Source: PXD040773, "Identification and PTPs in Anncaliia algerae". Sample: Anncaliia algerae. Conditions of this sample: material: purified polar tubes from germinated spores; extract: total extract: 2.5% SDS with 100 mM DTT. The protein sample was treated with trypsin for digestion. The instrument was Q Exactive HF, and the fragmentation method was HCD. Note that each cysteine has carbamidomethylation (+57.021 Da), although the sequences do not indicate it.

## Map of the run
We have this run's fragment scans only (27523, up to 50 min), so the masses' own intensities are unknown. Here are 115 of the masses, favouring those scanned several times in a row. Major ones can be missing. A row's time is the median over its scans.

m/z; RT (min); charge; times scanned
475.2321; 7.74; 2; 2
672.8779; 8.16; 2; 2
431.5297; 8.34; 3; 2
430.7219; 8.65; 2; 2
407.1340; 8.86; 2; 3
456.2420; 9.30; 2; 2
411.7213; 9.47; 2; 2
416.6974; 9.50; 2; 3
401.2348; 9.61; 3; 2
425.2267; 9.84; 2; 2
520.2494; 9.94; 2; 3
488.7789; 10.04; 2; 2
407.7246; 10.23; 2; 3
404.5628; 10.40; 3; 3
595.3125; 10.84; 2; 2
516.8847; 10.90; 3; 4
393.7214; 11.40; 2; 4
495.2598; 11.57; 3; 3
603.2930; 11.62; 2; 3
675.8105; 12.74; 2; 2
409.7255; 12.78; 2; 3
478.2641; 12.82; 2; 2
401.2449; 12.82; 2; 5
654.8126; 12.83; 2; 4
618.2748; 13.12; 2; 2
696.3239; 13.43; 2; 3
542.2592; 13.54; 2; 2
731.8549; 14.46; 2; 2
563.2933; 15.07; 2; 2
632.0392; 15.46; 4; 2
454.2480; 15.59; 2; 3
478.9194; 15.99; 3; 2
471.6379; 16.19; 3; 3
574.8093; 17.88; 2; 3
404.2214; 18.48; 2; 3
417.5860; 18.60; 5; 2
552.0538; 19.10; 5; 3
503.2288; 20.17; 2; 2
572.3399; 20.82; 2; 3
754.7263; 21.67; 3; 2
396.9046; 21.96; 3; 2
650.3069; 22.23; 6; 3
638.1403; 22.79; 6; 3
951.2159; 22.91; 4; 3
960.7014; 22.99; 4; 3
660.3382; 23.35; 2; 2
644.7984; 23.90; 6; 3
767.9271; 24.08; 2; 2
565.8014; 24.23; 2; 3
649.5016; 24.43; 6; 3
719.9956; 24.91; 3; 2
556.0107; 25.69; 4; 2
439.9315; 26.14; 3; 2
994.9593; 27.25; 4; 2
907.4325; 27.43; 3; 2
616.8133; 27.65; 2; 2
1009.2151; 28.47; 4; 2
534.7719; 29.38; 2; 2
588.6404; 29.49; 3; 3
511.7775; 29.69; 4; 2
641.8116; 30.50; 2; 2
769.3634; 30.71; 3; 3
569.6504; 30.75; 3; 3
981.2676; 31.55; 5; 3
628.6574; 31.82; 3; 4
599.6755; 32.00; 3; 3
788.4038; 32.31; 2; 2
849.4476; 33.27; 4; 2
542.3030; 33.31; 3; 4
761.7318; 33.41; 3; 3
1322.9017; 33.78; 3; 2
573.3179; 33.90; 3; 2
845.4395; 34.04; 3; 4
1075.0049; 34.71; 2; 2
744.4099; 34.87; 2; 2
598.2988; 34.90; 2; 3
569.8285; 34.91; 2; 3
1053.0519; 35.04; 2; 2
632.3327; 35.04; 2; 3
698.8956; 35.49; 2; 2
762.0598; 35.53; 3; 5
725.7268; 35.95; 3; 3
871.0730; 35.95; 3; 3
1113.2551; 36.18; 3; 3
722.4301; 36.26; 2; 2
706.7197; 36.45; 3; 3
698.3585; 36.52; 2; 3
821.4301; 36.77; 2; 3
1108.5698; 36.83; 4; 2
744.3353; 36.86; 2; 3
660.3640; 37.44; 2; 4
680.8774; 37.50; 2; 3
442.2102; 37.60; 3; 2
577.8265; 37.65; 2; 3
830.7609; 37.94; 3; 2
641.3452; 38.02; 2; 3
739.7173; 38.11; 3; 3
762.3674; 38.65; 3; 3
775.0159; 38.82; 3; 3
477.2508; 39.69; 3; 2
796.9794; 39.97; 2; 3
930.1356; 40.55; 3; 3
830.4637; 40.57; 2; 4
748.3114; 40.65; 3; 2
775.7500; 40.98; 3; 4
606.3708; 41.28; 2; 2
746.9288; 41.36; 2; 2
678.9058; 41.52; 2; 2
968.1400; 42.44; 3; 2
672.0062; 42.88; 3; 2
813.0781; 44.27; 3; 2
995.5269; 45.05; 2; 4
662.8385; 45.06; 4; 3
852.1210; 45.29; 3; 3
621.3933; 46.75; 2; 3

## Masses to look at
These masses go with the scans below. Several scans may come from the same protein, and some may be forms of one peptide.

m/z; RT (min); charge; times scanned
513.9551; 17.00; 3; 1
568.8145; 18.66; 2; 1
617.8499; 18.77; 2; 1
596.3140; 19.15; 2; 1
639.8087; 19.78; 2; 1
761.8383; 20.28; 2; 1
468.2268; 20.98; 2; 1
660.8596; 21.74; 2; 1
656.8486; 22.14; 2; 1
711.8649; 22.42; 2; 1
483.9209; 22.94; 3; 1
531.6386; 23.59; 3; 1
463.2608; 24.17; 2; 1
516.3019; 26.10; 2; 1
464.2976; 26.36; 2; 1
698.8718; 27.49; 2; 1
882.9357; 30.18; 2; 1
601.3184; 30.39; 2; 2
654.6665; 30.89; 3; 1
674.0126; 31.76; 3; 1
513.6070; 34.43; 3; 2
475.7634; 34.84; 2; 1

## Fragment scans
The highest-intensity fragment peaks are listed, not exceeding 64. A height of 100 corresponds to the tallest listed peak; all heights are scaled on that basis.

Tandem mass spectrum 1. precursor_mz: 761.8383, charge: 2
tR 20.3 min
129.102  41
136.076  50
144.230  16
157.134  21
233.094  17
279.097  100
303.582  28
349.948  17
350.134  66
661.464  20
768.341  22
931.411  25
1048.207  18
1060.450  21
Leading candidate: YDAIEYTNNEYK
Probability: 0.90
Other candidates: none
Annotation:
129.102: y1-H2O
136.076: immonium Y
279.097: b2
350.134: b3
768.341: y6
931.411: y7
1060.450: y8

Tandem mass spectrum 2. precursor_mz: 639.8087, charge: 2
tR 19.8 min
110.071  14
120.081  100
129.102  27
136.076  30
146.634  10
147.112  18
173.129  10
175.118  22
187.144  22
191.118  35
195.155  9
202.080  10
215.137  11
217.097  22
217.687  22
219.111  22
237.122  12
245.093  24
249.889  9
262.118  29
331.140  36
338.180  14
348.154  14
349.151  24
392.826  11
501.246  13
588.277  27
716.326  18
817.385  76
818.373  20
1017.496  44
Leading candidate: FNSITQSYYR
Probability: 0.99
Other candidates: none
Annotation:
120.081: immonium F
136.076: immonium Y
175.118: y1
187.144: internal IT-CO
202.080: internal NS
215.137: internal IT
245.093: b2-NH3
262.118: b2
331.140: b3-H2O
338.180: y2
349.151: b3
501.246: y3
588.277: y4
716.326: y5
817.385: y6
1017.496: y8

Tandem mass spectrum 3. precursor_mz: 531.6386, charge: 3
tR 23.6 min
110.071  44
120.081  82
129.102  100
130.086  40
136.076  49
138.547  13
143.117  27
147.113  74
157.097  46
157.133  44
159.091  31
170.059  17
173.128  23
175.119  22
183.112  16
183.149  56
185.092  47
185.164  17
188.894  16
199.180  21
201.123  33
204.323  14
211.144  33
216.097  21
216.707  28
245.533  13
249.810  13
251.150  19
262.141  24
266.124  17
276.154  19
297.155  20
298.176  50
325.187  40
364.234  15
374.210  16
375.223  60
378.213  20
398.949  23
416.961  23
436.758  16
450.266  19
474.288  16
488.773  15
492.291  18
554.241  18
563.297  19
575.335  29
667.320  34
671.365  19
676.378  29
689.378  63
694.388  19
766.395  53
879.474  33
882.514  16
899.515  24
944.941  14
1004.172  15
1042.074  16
Leading candidate: ILHQTTPLNTVLDK
Probability: 0.99
Other candidates: none
Annotation:
110.071: immonium H
129.102: y1-H2O
130.086: y1-NH3
147.113: y1
199.180: a2
262.141: y2
325.187: internal PLN
364.234: b3
375.223: y3
450.266: y8(2+)
474.288: y4
492.291: b4
575.335: y5
671.365: y6-H2O
676.378: b6-H2O
689.378: y6
694.388: b6
899.515: y8

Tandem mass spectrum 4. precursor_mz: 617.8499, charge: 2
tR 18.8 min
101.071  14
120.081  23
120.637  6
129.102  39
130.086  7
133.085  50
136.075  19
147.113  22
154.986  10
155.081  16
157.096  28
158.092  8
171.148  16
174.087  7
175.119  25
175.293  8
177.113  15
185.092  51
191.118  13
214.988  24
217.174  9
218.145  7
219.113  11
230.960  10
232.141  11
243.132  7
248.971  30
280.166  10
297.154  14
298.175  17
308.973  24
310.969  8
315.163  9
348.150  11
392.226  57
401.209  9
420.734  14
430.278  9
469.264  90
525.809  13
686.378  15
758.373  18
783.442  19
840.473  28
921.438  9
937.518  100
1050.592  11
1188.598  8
Leading candidate: SPLPGPGAQAAIR
Probability: 0.99
Other candidates: none
Annotation:
101.071: immonium Q
155.081: internal PG
157.096: a2
158.092: y1-NH3
175.119: y1
185.092: b2
280.166: b3-H2O
298.175: b3
392.226: y8(2+)
420.734: y9(2+)
430.278: y4
469.264: y10(2+)
525.809: y11(2+)
783.442: y8
840.473: y9
937.518: y10
1050.592: y11

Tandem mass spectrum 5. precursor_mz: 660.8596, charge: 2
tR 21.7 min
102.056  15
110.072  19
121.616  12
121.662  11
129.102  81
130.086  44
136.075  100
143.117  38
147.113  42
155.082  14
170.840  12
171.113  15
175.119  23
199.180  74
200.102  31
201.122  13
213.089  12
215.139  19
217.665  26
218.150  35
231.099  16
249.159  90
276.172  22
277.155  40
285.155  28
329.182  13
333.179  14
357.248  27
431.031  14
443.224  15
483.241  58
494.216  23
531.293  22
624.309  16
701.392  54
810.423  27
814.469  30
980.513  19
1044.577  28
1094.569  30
Leading candidate: IYTEIGLANQAK
Probability: 0.99
Other candidates: none
Annotation:
102.056: immonium E
129.102: y1-H2O
130.086: y1-NH3
136.075: immonium Y
143.117: internal IG-CO
147.113: y1
171.113: internal IG
200.102: internal QA
201.122: y2-NH3
213.089: internal TE-H2O
218.150: y2
231.099: internal TE
249.159: a2
277.155: b2
329.182: y3-NH3
443.224: y4-NH3
531.293: y5
701.392: y7
814.469: y8
1044.577: y10

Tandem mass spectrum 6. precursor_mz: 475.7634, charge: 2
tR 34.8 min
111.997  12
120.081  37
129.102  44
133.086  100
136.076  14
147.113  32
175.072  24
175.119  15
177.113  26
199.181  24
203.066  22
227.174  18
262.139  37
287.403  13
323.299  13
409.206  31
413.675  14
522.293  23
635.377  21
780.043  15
Leading candidate: DSLLLFDK
Probability: 0.99
Other candidates: none
Annotation:
120.081: immonium F
129.102: y1-H2O
147.113: y1
175.072: a2
199.181: internal LL-CO
203.066: b2
227.174: internal LL
262.139: y2
409.206: y3
522.293: y4
635.377: y5

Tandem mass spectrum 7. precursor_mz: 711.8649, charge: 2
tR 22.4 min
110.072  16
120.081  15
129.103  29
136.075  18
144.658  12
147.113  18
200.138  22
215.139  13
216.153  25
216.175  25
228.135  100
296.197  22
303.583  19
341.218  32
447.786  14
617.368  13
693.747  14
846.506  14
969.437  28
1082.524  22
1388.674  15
Leading candidate: INLLSNNYNTEK
Probability: 0.90
Other candidates: none
Annotation:
129.103: y1-H2O
136.075: immonium Y
147.113: y1
200.138: a2
228.135: b2
341.218: b3
969.437: y8
1082.524: y9

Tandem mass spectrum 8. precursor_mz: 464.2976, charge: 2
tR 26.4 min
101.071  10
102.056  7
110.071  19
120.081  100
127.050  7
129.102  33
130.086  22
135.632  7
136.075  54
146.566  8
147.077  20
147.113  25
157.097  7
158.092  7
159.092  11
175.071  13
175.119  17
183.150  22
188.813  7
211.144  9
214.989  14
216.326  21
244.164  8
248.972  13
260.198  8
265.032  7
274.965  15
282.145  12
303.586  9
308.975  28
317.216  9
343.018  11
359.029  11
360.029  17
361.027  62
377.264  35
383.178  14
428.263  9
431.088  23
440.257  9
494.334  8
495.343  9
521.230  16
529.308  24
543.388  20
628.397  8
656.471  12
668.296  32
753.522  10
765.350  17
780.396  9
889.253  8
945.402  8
Leading candidate: SSPLLIGIK
Probability: 0.99
Other candidates: none
Annotation:
129.102: y1-H2O
130.086: y1-NH3
147.077: a2
147.113: y1
175.071: b2
260.198: y2
317.216: y3
377.264: y7(2+)
543.388: y5
656.471: y6
753.522: y7

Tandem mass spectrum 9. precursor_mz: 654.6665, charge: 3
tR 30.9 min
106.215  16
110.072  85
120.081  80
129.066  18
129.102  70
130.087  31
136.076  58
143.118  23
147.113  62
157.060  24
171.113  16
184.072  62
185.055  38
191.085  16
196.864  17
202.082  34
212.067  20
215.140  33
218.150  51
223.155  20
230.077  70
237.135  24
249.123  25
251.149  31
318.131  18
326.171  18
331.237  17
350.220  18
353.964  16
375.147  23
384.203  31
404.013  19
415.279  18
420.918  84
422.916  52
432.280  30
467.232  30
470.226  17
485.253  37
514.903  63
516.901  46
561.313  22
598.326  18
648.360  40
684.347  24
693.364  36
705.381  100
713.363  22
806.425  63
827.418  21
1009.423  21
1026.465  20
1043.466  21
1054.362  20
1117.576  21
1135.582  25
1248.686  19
Leading candidate: NDTFVHITDLTGSETIAK
Probability: 0.99
Other candidates: none
Annotation:
110.072: immonium H
120.081: immonium F
129.102: y1-H2O
130.087: y1-NH3
147.113: y1
202.082: a2
212.067: b2-H2O
215.140: internal IT
218.150: y2
223.155: internal HI-CO
230.077: b2
237.135: internal VH
249.123: internal TF
251.149: internal HI
318.131: internal SET
331.237: y3
350.220: internal VHI
384.203: internal FVH
432.280: y4
485.253: internal TFVH
561.313: y5
648.360: y6
693.364: y13(2+)
705.381: y7
806.425: y8
827.418: b7
1026.465: b9-NH3
1043.466: b9
1117.576: y11-H2O
1135.582: y11
1248.686: y12

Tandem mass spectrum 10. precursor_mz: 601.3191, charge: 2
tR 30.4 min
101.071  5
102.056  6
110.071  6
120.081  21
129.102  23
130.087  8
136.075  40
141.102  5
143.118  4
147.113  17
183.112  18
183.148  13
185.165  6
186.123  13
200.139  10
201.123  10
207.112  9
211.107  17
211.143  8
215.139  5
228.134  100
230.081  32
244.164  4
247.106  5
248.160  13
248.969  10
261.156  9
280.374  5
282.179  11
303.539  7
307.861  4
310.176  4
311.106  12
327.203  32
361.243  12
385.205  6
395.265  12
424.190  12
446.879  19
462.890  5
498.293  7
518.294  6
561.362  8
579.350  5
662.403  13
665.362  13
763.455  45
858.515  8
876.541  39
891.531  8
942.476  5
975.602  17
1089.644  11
Leading candidate: YM[Oxidation]LLFSGINK
Probability: 0.99
Other candidates: none
Annotation:
120.081: immonium F
129.102: y1-H2O
130.087: y1-NH3
136.075: immonium Y
147.113: y1
247.106: b2-CH4SO
261.156: y2
311.106: b2
424.190: b3
518.294: y5
665.362: y6
891.531: y8
Probable co-eluting peptide: INVLTTSLLTK, charge 2, m/z 601.87; its peaks: b2 228.134, y2 248.160, b3 327.203, y3 361.243, y5 561.362, y7 763.455, y8 876.541

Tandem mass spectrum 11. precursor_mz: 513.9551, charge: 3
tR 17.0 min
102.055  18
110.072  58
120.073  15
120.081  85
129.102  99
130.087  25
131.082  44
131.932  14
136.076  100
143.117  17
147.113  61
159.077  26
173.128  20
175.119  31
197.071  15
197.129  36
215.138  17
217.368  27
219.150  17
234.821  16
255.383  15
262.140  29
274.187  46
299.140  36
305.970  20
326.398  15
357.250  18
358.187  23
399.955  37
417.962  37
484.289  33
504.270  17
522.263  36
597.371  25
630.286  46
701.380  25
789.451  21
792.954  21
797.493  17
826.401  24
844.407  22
Leading candidate: SAGREEITVIHSIK
Probability: 0.95
Other candidates: none
Annotation:
102.055: immonium E
110.072: immonium H
129.102: y1-H2O
130.087: y1-NH3
131.082: a2
147.113: y1
159.077: b2
484.289: y4
597.371: y5
630.286: b6
797.493: y7
826.401: b8-H2O
844.407: b8

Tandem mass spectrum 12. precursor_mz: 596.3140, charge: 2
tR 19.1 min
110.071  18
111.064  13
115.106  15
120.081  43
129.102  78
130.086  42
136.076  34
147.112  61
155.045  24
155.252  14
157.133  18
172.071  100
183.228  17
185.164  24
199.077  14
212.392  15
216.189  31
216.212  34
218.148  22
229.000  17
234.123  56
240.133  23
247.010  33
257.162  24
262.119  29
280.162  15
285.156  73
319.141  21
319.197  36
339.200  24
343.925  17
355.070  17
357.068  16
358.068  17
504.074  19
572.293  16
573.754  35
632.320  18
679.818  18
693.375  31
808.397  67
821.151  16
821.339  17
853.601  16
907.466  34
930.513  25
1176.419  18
Leading candidate: GNLVDSSSLTAK
Probability: 0.99
Other candidates: none
Annotation:
129.102: y1-H2O
130.086: y1-NH3
147.112: y1
155.045: b2-NH3
172.071: b2
218.148: y2
257.162: a3
285.156: b3
319.197: y3
693.375: y7
808.397: y8
907.466: y9

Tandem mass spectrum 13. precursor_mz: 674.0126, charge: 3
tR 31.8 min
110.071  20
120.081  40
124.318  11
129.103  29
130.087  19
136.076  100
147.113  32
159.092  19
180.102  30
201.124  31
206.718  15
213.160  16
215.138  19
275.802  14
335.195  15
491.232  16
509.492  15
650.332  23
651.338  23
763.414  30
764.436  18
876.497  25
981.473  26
Leading candidate: HTSIIGENEYLISDLSTK
Probability: 0.90
Other candidates: none
Annotation:
110.071: immonium H
129.103: y1-H2O
130.087: y1-NH3
136.076: immonium Y
147.113: y1
159.092: y3-H2O(2+)
201.124: internal SI
335.195: y3
491.232: b9(2+)
650.332: y6
763.414: y7
876.497: y8
981.473: b9

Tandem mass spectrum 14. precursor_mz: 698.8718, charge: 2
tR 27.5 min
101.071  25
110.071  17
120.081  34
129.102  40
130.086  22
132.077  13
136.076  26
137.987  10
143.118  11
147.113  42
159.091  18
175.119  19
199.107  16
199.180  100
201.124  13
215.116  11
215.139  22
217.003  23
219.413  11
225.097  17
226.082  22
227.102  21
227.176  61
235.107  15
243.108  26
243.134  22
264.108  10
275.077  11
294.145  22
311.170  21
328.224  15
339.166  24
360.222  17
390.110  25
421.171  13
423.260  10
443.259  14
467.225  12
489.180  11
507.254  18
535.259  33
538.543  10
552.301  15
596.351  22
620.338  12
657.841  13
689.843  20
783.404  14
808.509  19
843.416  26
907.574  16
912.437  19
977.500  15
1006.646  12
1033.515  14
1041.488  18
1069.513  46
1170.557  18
Leading candidate: IITPEYQEYLK
Probability: 0.99
Other candidates: none
Annotation:
101.071: immonium Q
129.102: y1-H2O
130.086: y1-NH3
136.076: immonium Y
147.113: y1
199.180: a2
227.176: b2
328.224: b3
421.171: internal EYQ
423.260: y3
535.259: y8(2+)
552.301: y4
843.416: y6
1069.513: y8
1170.557: y9

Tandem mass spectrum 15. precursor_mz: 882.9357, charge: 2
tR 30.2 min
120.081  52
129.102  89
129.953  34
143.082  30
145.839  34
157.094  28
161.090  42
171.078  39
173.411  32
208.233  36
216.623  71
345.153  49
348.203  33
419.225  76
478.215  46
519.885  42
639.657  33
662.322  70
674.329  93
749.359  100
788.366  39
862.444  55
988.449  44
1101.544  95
Leading candidate: STNFTILEANPVSDEK
Probability: 0.90
Other candidates: none
Annotation:
120.081: immonium F
129.102: y1-H2O
161.090: a2
171.078: b2-H2O
478.215: y4
674.329: y6
788.366: y7
988.449: y9
1101.544: y10

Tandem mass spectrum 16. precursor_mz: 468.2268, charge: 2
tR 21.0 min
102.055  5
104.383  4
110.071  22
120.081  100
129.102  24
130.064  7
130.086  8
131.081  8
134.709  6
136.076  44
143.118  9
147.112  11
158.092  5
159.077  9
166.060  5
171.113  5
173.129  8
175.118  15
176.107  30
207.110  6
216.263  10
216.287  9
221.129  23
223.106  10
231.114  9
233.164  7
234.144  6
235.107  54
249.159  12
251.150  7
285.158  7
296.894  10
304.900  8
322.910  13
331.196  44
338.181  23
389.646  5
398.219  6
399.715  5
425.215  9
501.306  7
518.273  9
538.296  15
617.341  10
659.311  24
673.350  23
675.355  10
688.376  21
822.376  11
Leading candidate: DFGDGLPSK
Probability: 0.85
Other candidates: something unlisted (0.15)
Annotation:
120.081: immonium F
129.102: y1-H2O
130.086: y1-NH3
147.112: y1
234.144: y2
235.107: a2
331.196: y3
501.306: y5
673.350: y7

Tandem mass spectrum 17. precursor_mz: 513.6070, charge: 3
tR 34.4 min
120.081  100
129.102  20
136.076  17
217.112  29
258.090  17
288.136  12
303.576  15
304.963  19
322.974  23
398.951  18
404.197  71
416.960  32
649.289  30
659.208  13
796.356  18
Leading candidate: REESFFLLIPCK
Probability: 0.80
Other candidates: something unlisted (0.20)
Annotation:
120.081: immonium F
129.102: y1-H2O
258.090: internal PC
404.197: y3
649.289: b5
796.356: b6

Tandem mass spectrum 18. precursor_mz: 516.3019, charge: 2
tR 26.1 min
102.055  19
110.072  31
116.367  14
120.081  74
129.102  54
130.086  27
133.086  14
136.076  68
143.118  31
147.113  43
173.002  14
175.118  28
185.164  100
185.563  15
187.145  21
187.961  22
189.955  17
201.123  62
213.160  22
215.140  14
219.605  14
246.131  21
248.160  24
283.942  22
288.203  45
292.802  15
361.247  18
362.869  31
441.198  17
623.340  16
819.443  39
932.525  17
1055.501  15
Leading candidate: VLDELTLTK
Probability: 0.90
Other candidates: none
Annotation:
102.055: immonium E
129.102: y1-H2O
130.086: y1-NH3
147.113: y1
185.164: a2
213.160: b2
248.160: y2
361.247: y3
819.443: y7
932.525: y8

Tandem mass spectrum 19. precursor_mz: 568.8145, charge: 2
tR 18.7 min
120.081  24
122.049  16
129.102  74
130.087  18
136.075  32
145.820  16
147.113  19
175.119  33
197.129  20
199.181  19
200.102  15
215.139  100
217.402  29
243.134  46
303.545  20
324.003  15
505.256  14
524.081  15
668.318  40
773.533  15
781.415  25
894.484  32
Leading candidate: EILLYDKDK
Probability: 0.95
Other candidates: none
Annotation:
129.102: y1-H2O
130.087: y1-NH3
136.075: immonium Y
147.113: y1
215.139: a2
243.134: b2
505.256: y4
668.318: y5
781.415: y6
894.484: y7

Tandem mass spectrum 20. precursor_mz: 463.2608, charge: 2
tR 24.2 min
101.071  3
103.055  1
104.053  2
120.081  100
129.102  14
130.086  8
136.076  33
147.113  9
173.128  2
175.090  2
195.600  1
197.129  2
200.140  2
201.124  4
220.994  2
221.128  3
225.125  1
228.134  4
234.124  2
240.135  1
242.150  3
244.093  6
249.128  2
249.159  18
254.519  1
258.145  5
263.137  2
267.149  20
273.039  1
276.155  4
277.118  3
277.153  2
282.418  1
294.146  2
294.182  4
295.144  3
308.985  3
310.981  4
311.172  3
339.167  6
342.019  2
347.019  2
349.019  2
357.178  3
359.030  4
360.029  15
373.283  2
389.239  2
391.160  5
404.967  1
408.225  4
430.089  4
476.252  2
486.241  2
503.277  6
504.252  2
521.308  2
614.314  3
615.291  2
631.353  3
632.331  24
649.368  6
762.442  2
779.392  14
Leading candidate: YIQLNFK
Probability: 0.99
Other candidates: none
Annotation:
101.071: immonium Q
120.081: immonium F
129.102: y1-H2O
130.086: y1-NH3
136.076: immonium Y
147.113: y1
200.140: internal LN-CO
228.134: internal LN
242.150: internal IQ
249.159: a2
277.153: b2
294.182: y2
408.225: y3
521.308: y4
632.331: b5
649.368: y5
762.442: y6

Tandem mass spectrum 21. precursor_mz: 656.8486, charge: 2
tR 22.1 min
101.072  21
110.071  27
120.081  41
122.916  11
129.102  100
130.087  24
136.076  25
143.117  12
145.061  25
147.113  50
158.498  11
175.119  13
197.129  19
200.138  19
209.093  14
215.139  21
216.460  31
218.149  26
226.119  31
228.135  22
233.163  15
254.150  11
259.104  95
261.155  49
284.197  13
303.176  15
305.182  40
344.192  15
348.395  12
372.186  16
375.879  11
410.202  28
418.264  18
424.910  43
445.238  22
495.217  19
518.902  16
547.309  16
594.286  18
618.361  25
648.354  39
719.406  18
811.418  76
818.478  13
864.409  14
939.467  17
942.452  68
Leading candidate: IDEHVTPFLNK
Probability: 0.99
Other candidates: none
Annotation:
110.071: immonium H
120.081: immonium F
129.102: y1-H2O
130.087: y1-NH3
147.113: y1
261.155: y2
495.217: b4
594.286: b5
618.361: y5
719.406: y6
818.478: y7
939.467: b8

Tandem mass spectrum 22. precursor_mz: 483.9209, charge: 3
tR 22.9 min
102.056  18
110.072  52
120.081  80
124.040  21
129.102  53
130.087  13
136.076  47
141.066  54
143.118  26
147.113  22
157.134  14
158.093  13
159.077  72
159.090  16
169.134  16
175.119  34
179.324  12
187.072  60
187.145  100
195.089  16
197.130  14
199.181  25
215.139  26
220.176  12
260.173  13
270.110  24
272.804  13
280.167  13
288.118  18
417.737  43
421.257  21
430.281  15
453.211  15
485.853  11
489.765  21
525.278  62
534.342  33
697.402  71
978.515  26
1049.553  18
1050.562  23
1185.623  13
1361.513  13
Leading candidate: GETIASGHYIFVR
Probability: 0.99
Other candidates: none
Annotation:
102.056: immonium E
110.072: immonium H
120.081: immonium F
136.076: immonium Y
158.093: y1-NH3
159.077: a2
175.119: y1
187.072: b2
187.145: internal TI-CO
195.089: internal GH
197.130: internal TI-H2O
215.139: internal TI
270.110: b3-H2O
288.118: b3
417.737: y6(2+)
421.257: y3
489.765: y8(2+)
525.278: y9(2+)
534.342: y4
697.402: y5
978.515: y8
1049.553: y9
1050.562: y9 13C

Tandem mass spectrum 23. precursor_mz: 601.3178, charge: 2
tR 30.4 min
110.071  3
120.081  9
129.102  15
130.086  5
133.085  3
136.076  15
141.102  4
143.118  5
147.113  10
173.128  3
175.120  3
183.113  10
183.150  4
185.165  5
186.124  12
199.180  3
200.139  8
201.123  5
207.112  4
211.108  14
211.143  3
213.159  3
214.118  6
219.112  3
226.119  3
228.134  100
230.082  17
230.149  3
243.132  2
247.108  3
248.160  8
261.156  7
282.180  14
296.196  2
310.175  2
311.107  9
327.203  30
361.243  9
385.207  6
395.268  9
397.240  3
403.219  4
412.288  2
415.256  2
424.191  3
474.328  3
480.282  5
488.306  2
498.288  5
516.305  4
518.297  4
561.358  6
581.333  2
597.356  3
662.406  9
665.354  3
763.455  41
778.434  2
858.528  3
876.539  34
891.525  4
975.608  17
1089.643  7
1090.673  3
The same precursor as scan 10 and at about the same time. Recurring here: that scan's b2, b3, y1, y2, y5, y6 and y8.
Leading candidate: YM[Oxidation]LLFSGINK
Probability: 0.90
Other candidates: none
Annotation:
120.081: immonium F
129.102: y1-H2O
130.086: y1-NH3
136.076: immonium Y
147.113: y1
247.108: b2-CH4SO
261.156: y2
311.107: b2
424.191: b3
518.297: y5
665.354: y6
778.434: y7
891.525: y8
Probable co-eluting peptide: INVLTTSLLTK, charge 2, m/z 601.87; its peaks: b2 228.134, y2 248.160, b3 327.203, y3 361.243, y4 474.328, y5 561.358, y6 662.406, y7 763.455, y8 876.539, y9 975.608

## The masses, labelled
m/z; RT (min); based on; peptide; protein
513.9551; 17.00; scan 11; SAGREEITVIHSIK; Myosin motor domain-containing protein (A0A059EXH1)
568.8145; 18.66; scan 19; EILLYDKDK; Uncharacterized protein (A0A059EZY1)
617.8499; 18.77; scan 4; SPLPGPGAQAAIR; 40S ribosomal protein S14 (A0A059EWV8)
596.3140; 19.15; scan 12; GNLVDSSSLTAK; Uncharacterized protein (A0A059F4S3)
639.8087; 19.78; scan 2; FNSITQSYYR; Small GTP-binding protein domain (A0A059F2S3)
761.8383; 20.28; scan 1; YDAIEYTNNEYK; Aminopeptidase (A0A059F3S8)
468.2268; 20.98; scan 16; DFGDGLPSK; Uncharacterized protein (A0A059F4S3)
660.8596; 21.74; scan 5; IYTEIGLANQAK; Aminopeptidase (A0A059F3S8)
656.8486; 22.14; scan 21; IDEHVTPFLNK; Small GTP-binding protein domain (A0A059F2S3)
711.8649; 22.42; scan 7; INLLSNNYNTEK; Uncharacterized protein (A0A059EXZ4)
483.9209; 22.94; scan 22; GETIASGHYIFVR; Uncharacterized protein (A0A059EZY1)
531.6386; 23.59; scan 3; ILHQTTPLNTVLDK; Aminopeptidase (A0A059F3S8)
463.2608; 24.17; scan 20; YIQLNFK; Myosin motor domain-containing protein (A0A059EXH1)
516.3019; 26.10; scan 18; VLDELTLTK; -
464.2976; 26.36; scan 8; SSPLLIGIK; glutamine--fructose-6-phosphate transaminase (isomerizing) (A0A059EZ50)
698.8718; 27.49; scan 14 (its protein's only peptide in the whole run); IITPEYQEYLK; HTH La-type RNA-binding domain-containing protein (A0A059F658) (rests on one peptide)
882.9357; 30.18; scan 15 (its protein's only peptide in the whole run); STNFTILEANPVSDEK; Uncharacterized protein (A0A059EY68) (rests on one peptide)
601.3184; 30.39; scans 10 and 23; YM[Oxidation]LLFSGINK; Uncharacterized protein (A0A059EXZ4)
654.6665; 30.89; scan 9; NDTFVHITDLTGSETIAK; 40S ribosomal protein S14 (A0A059EWV8)
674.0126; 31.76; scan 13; HTSIIGENEYLISDLSTK; Uncharacterized protein (A0A059EXZ4)
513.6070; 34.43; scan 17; REESFFLLIPCK (uncertain); Uncharacterized protein (A0A059EZY1), if the peptide is right
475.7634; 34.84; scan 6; DSLLLFDK; Aminopeptidase (A0A059F3S8)

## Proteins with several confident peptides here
- Scans 1, 3, 5 and 6: 4 peptides of Aminopeptidase (H312_00581, A0A059F3S8). These scans cover residues 172-183, 259-270, 319-326 and 658-671 of its 847 residues.
- Scans 2 and 21: 2 peptides of Small GTP-binding protein domain (H312_01162, A0A059F2S3). These scans cover residues 70-79 and 133-143 of its 203 residues.
- Scans 4 and 9: 2 peptides of 40S ribosomal protein S14 (H312_03417, A0A059EWV8). These scans cover residues 23-40 and 90-102 of its 137 residues.
- Scans 7, 10, 13 and 23: 3 peptides of Uncharacterized protein (H312_03015, A0A059EXZ4). These scans cover residues 1-18, 233-242 and 262-273 of its 387 residues.
- Scans 11 and 20: 2 peptides of Myosin motor domain-containing protein (H312_03016, A0A059EXH1). These scans cover residues 210-216 and 360-373 of its 954 residues.
- Scans 12 and 16: 2 peptides of Uncharacterized protein (H312_00609, A0A059F4S3). These scans cover residues 99-107 and 223-234 of its 415 residues.
- Scans 19 and 22: 2 peptides of Uncharacterized protein (H312_02190, A0A059EZY1). These scans cover residues 439-447 and 489-501 of its 531 residues. Scan 17 may belong here too.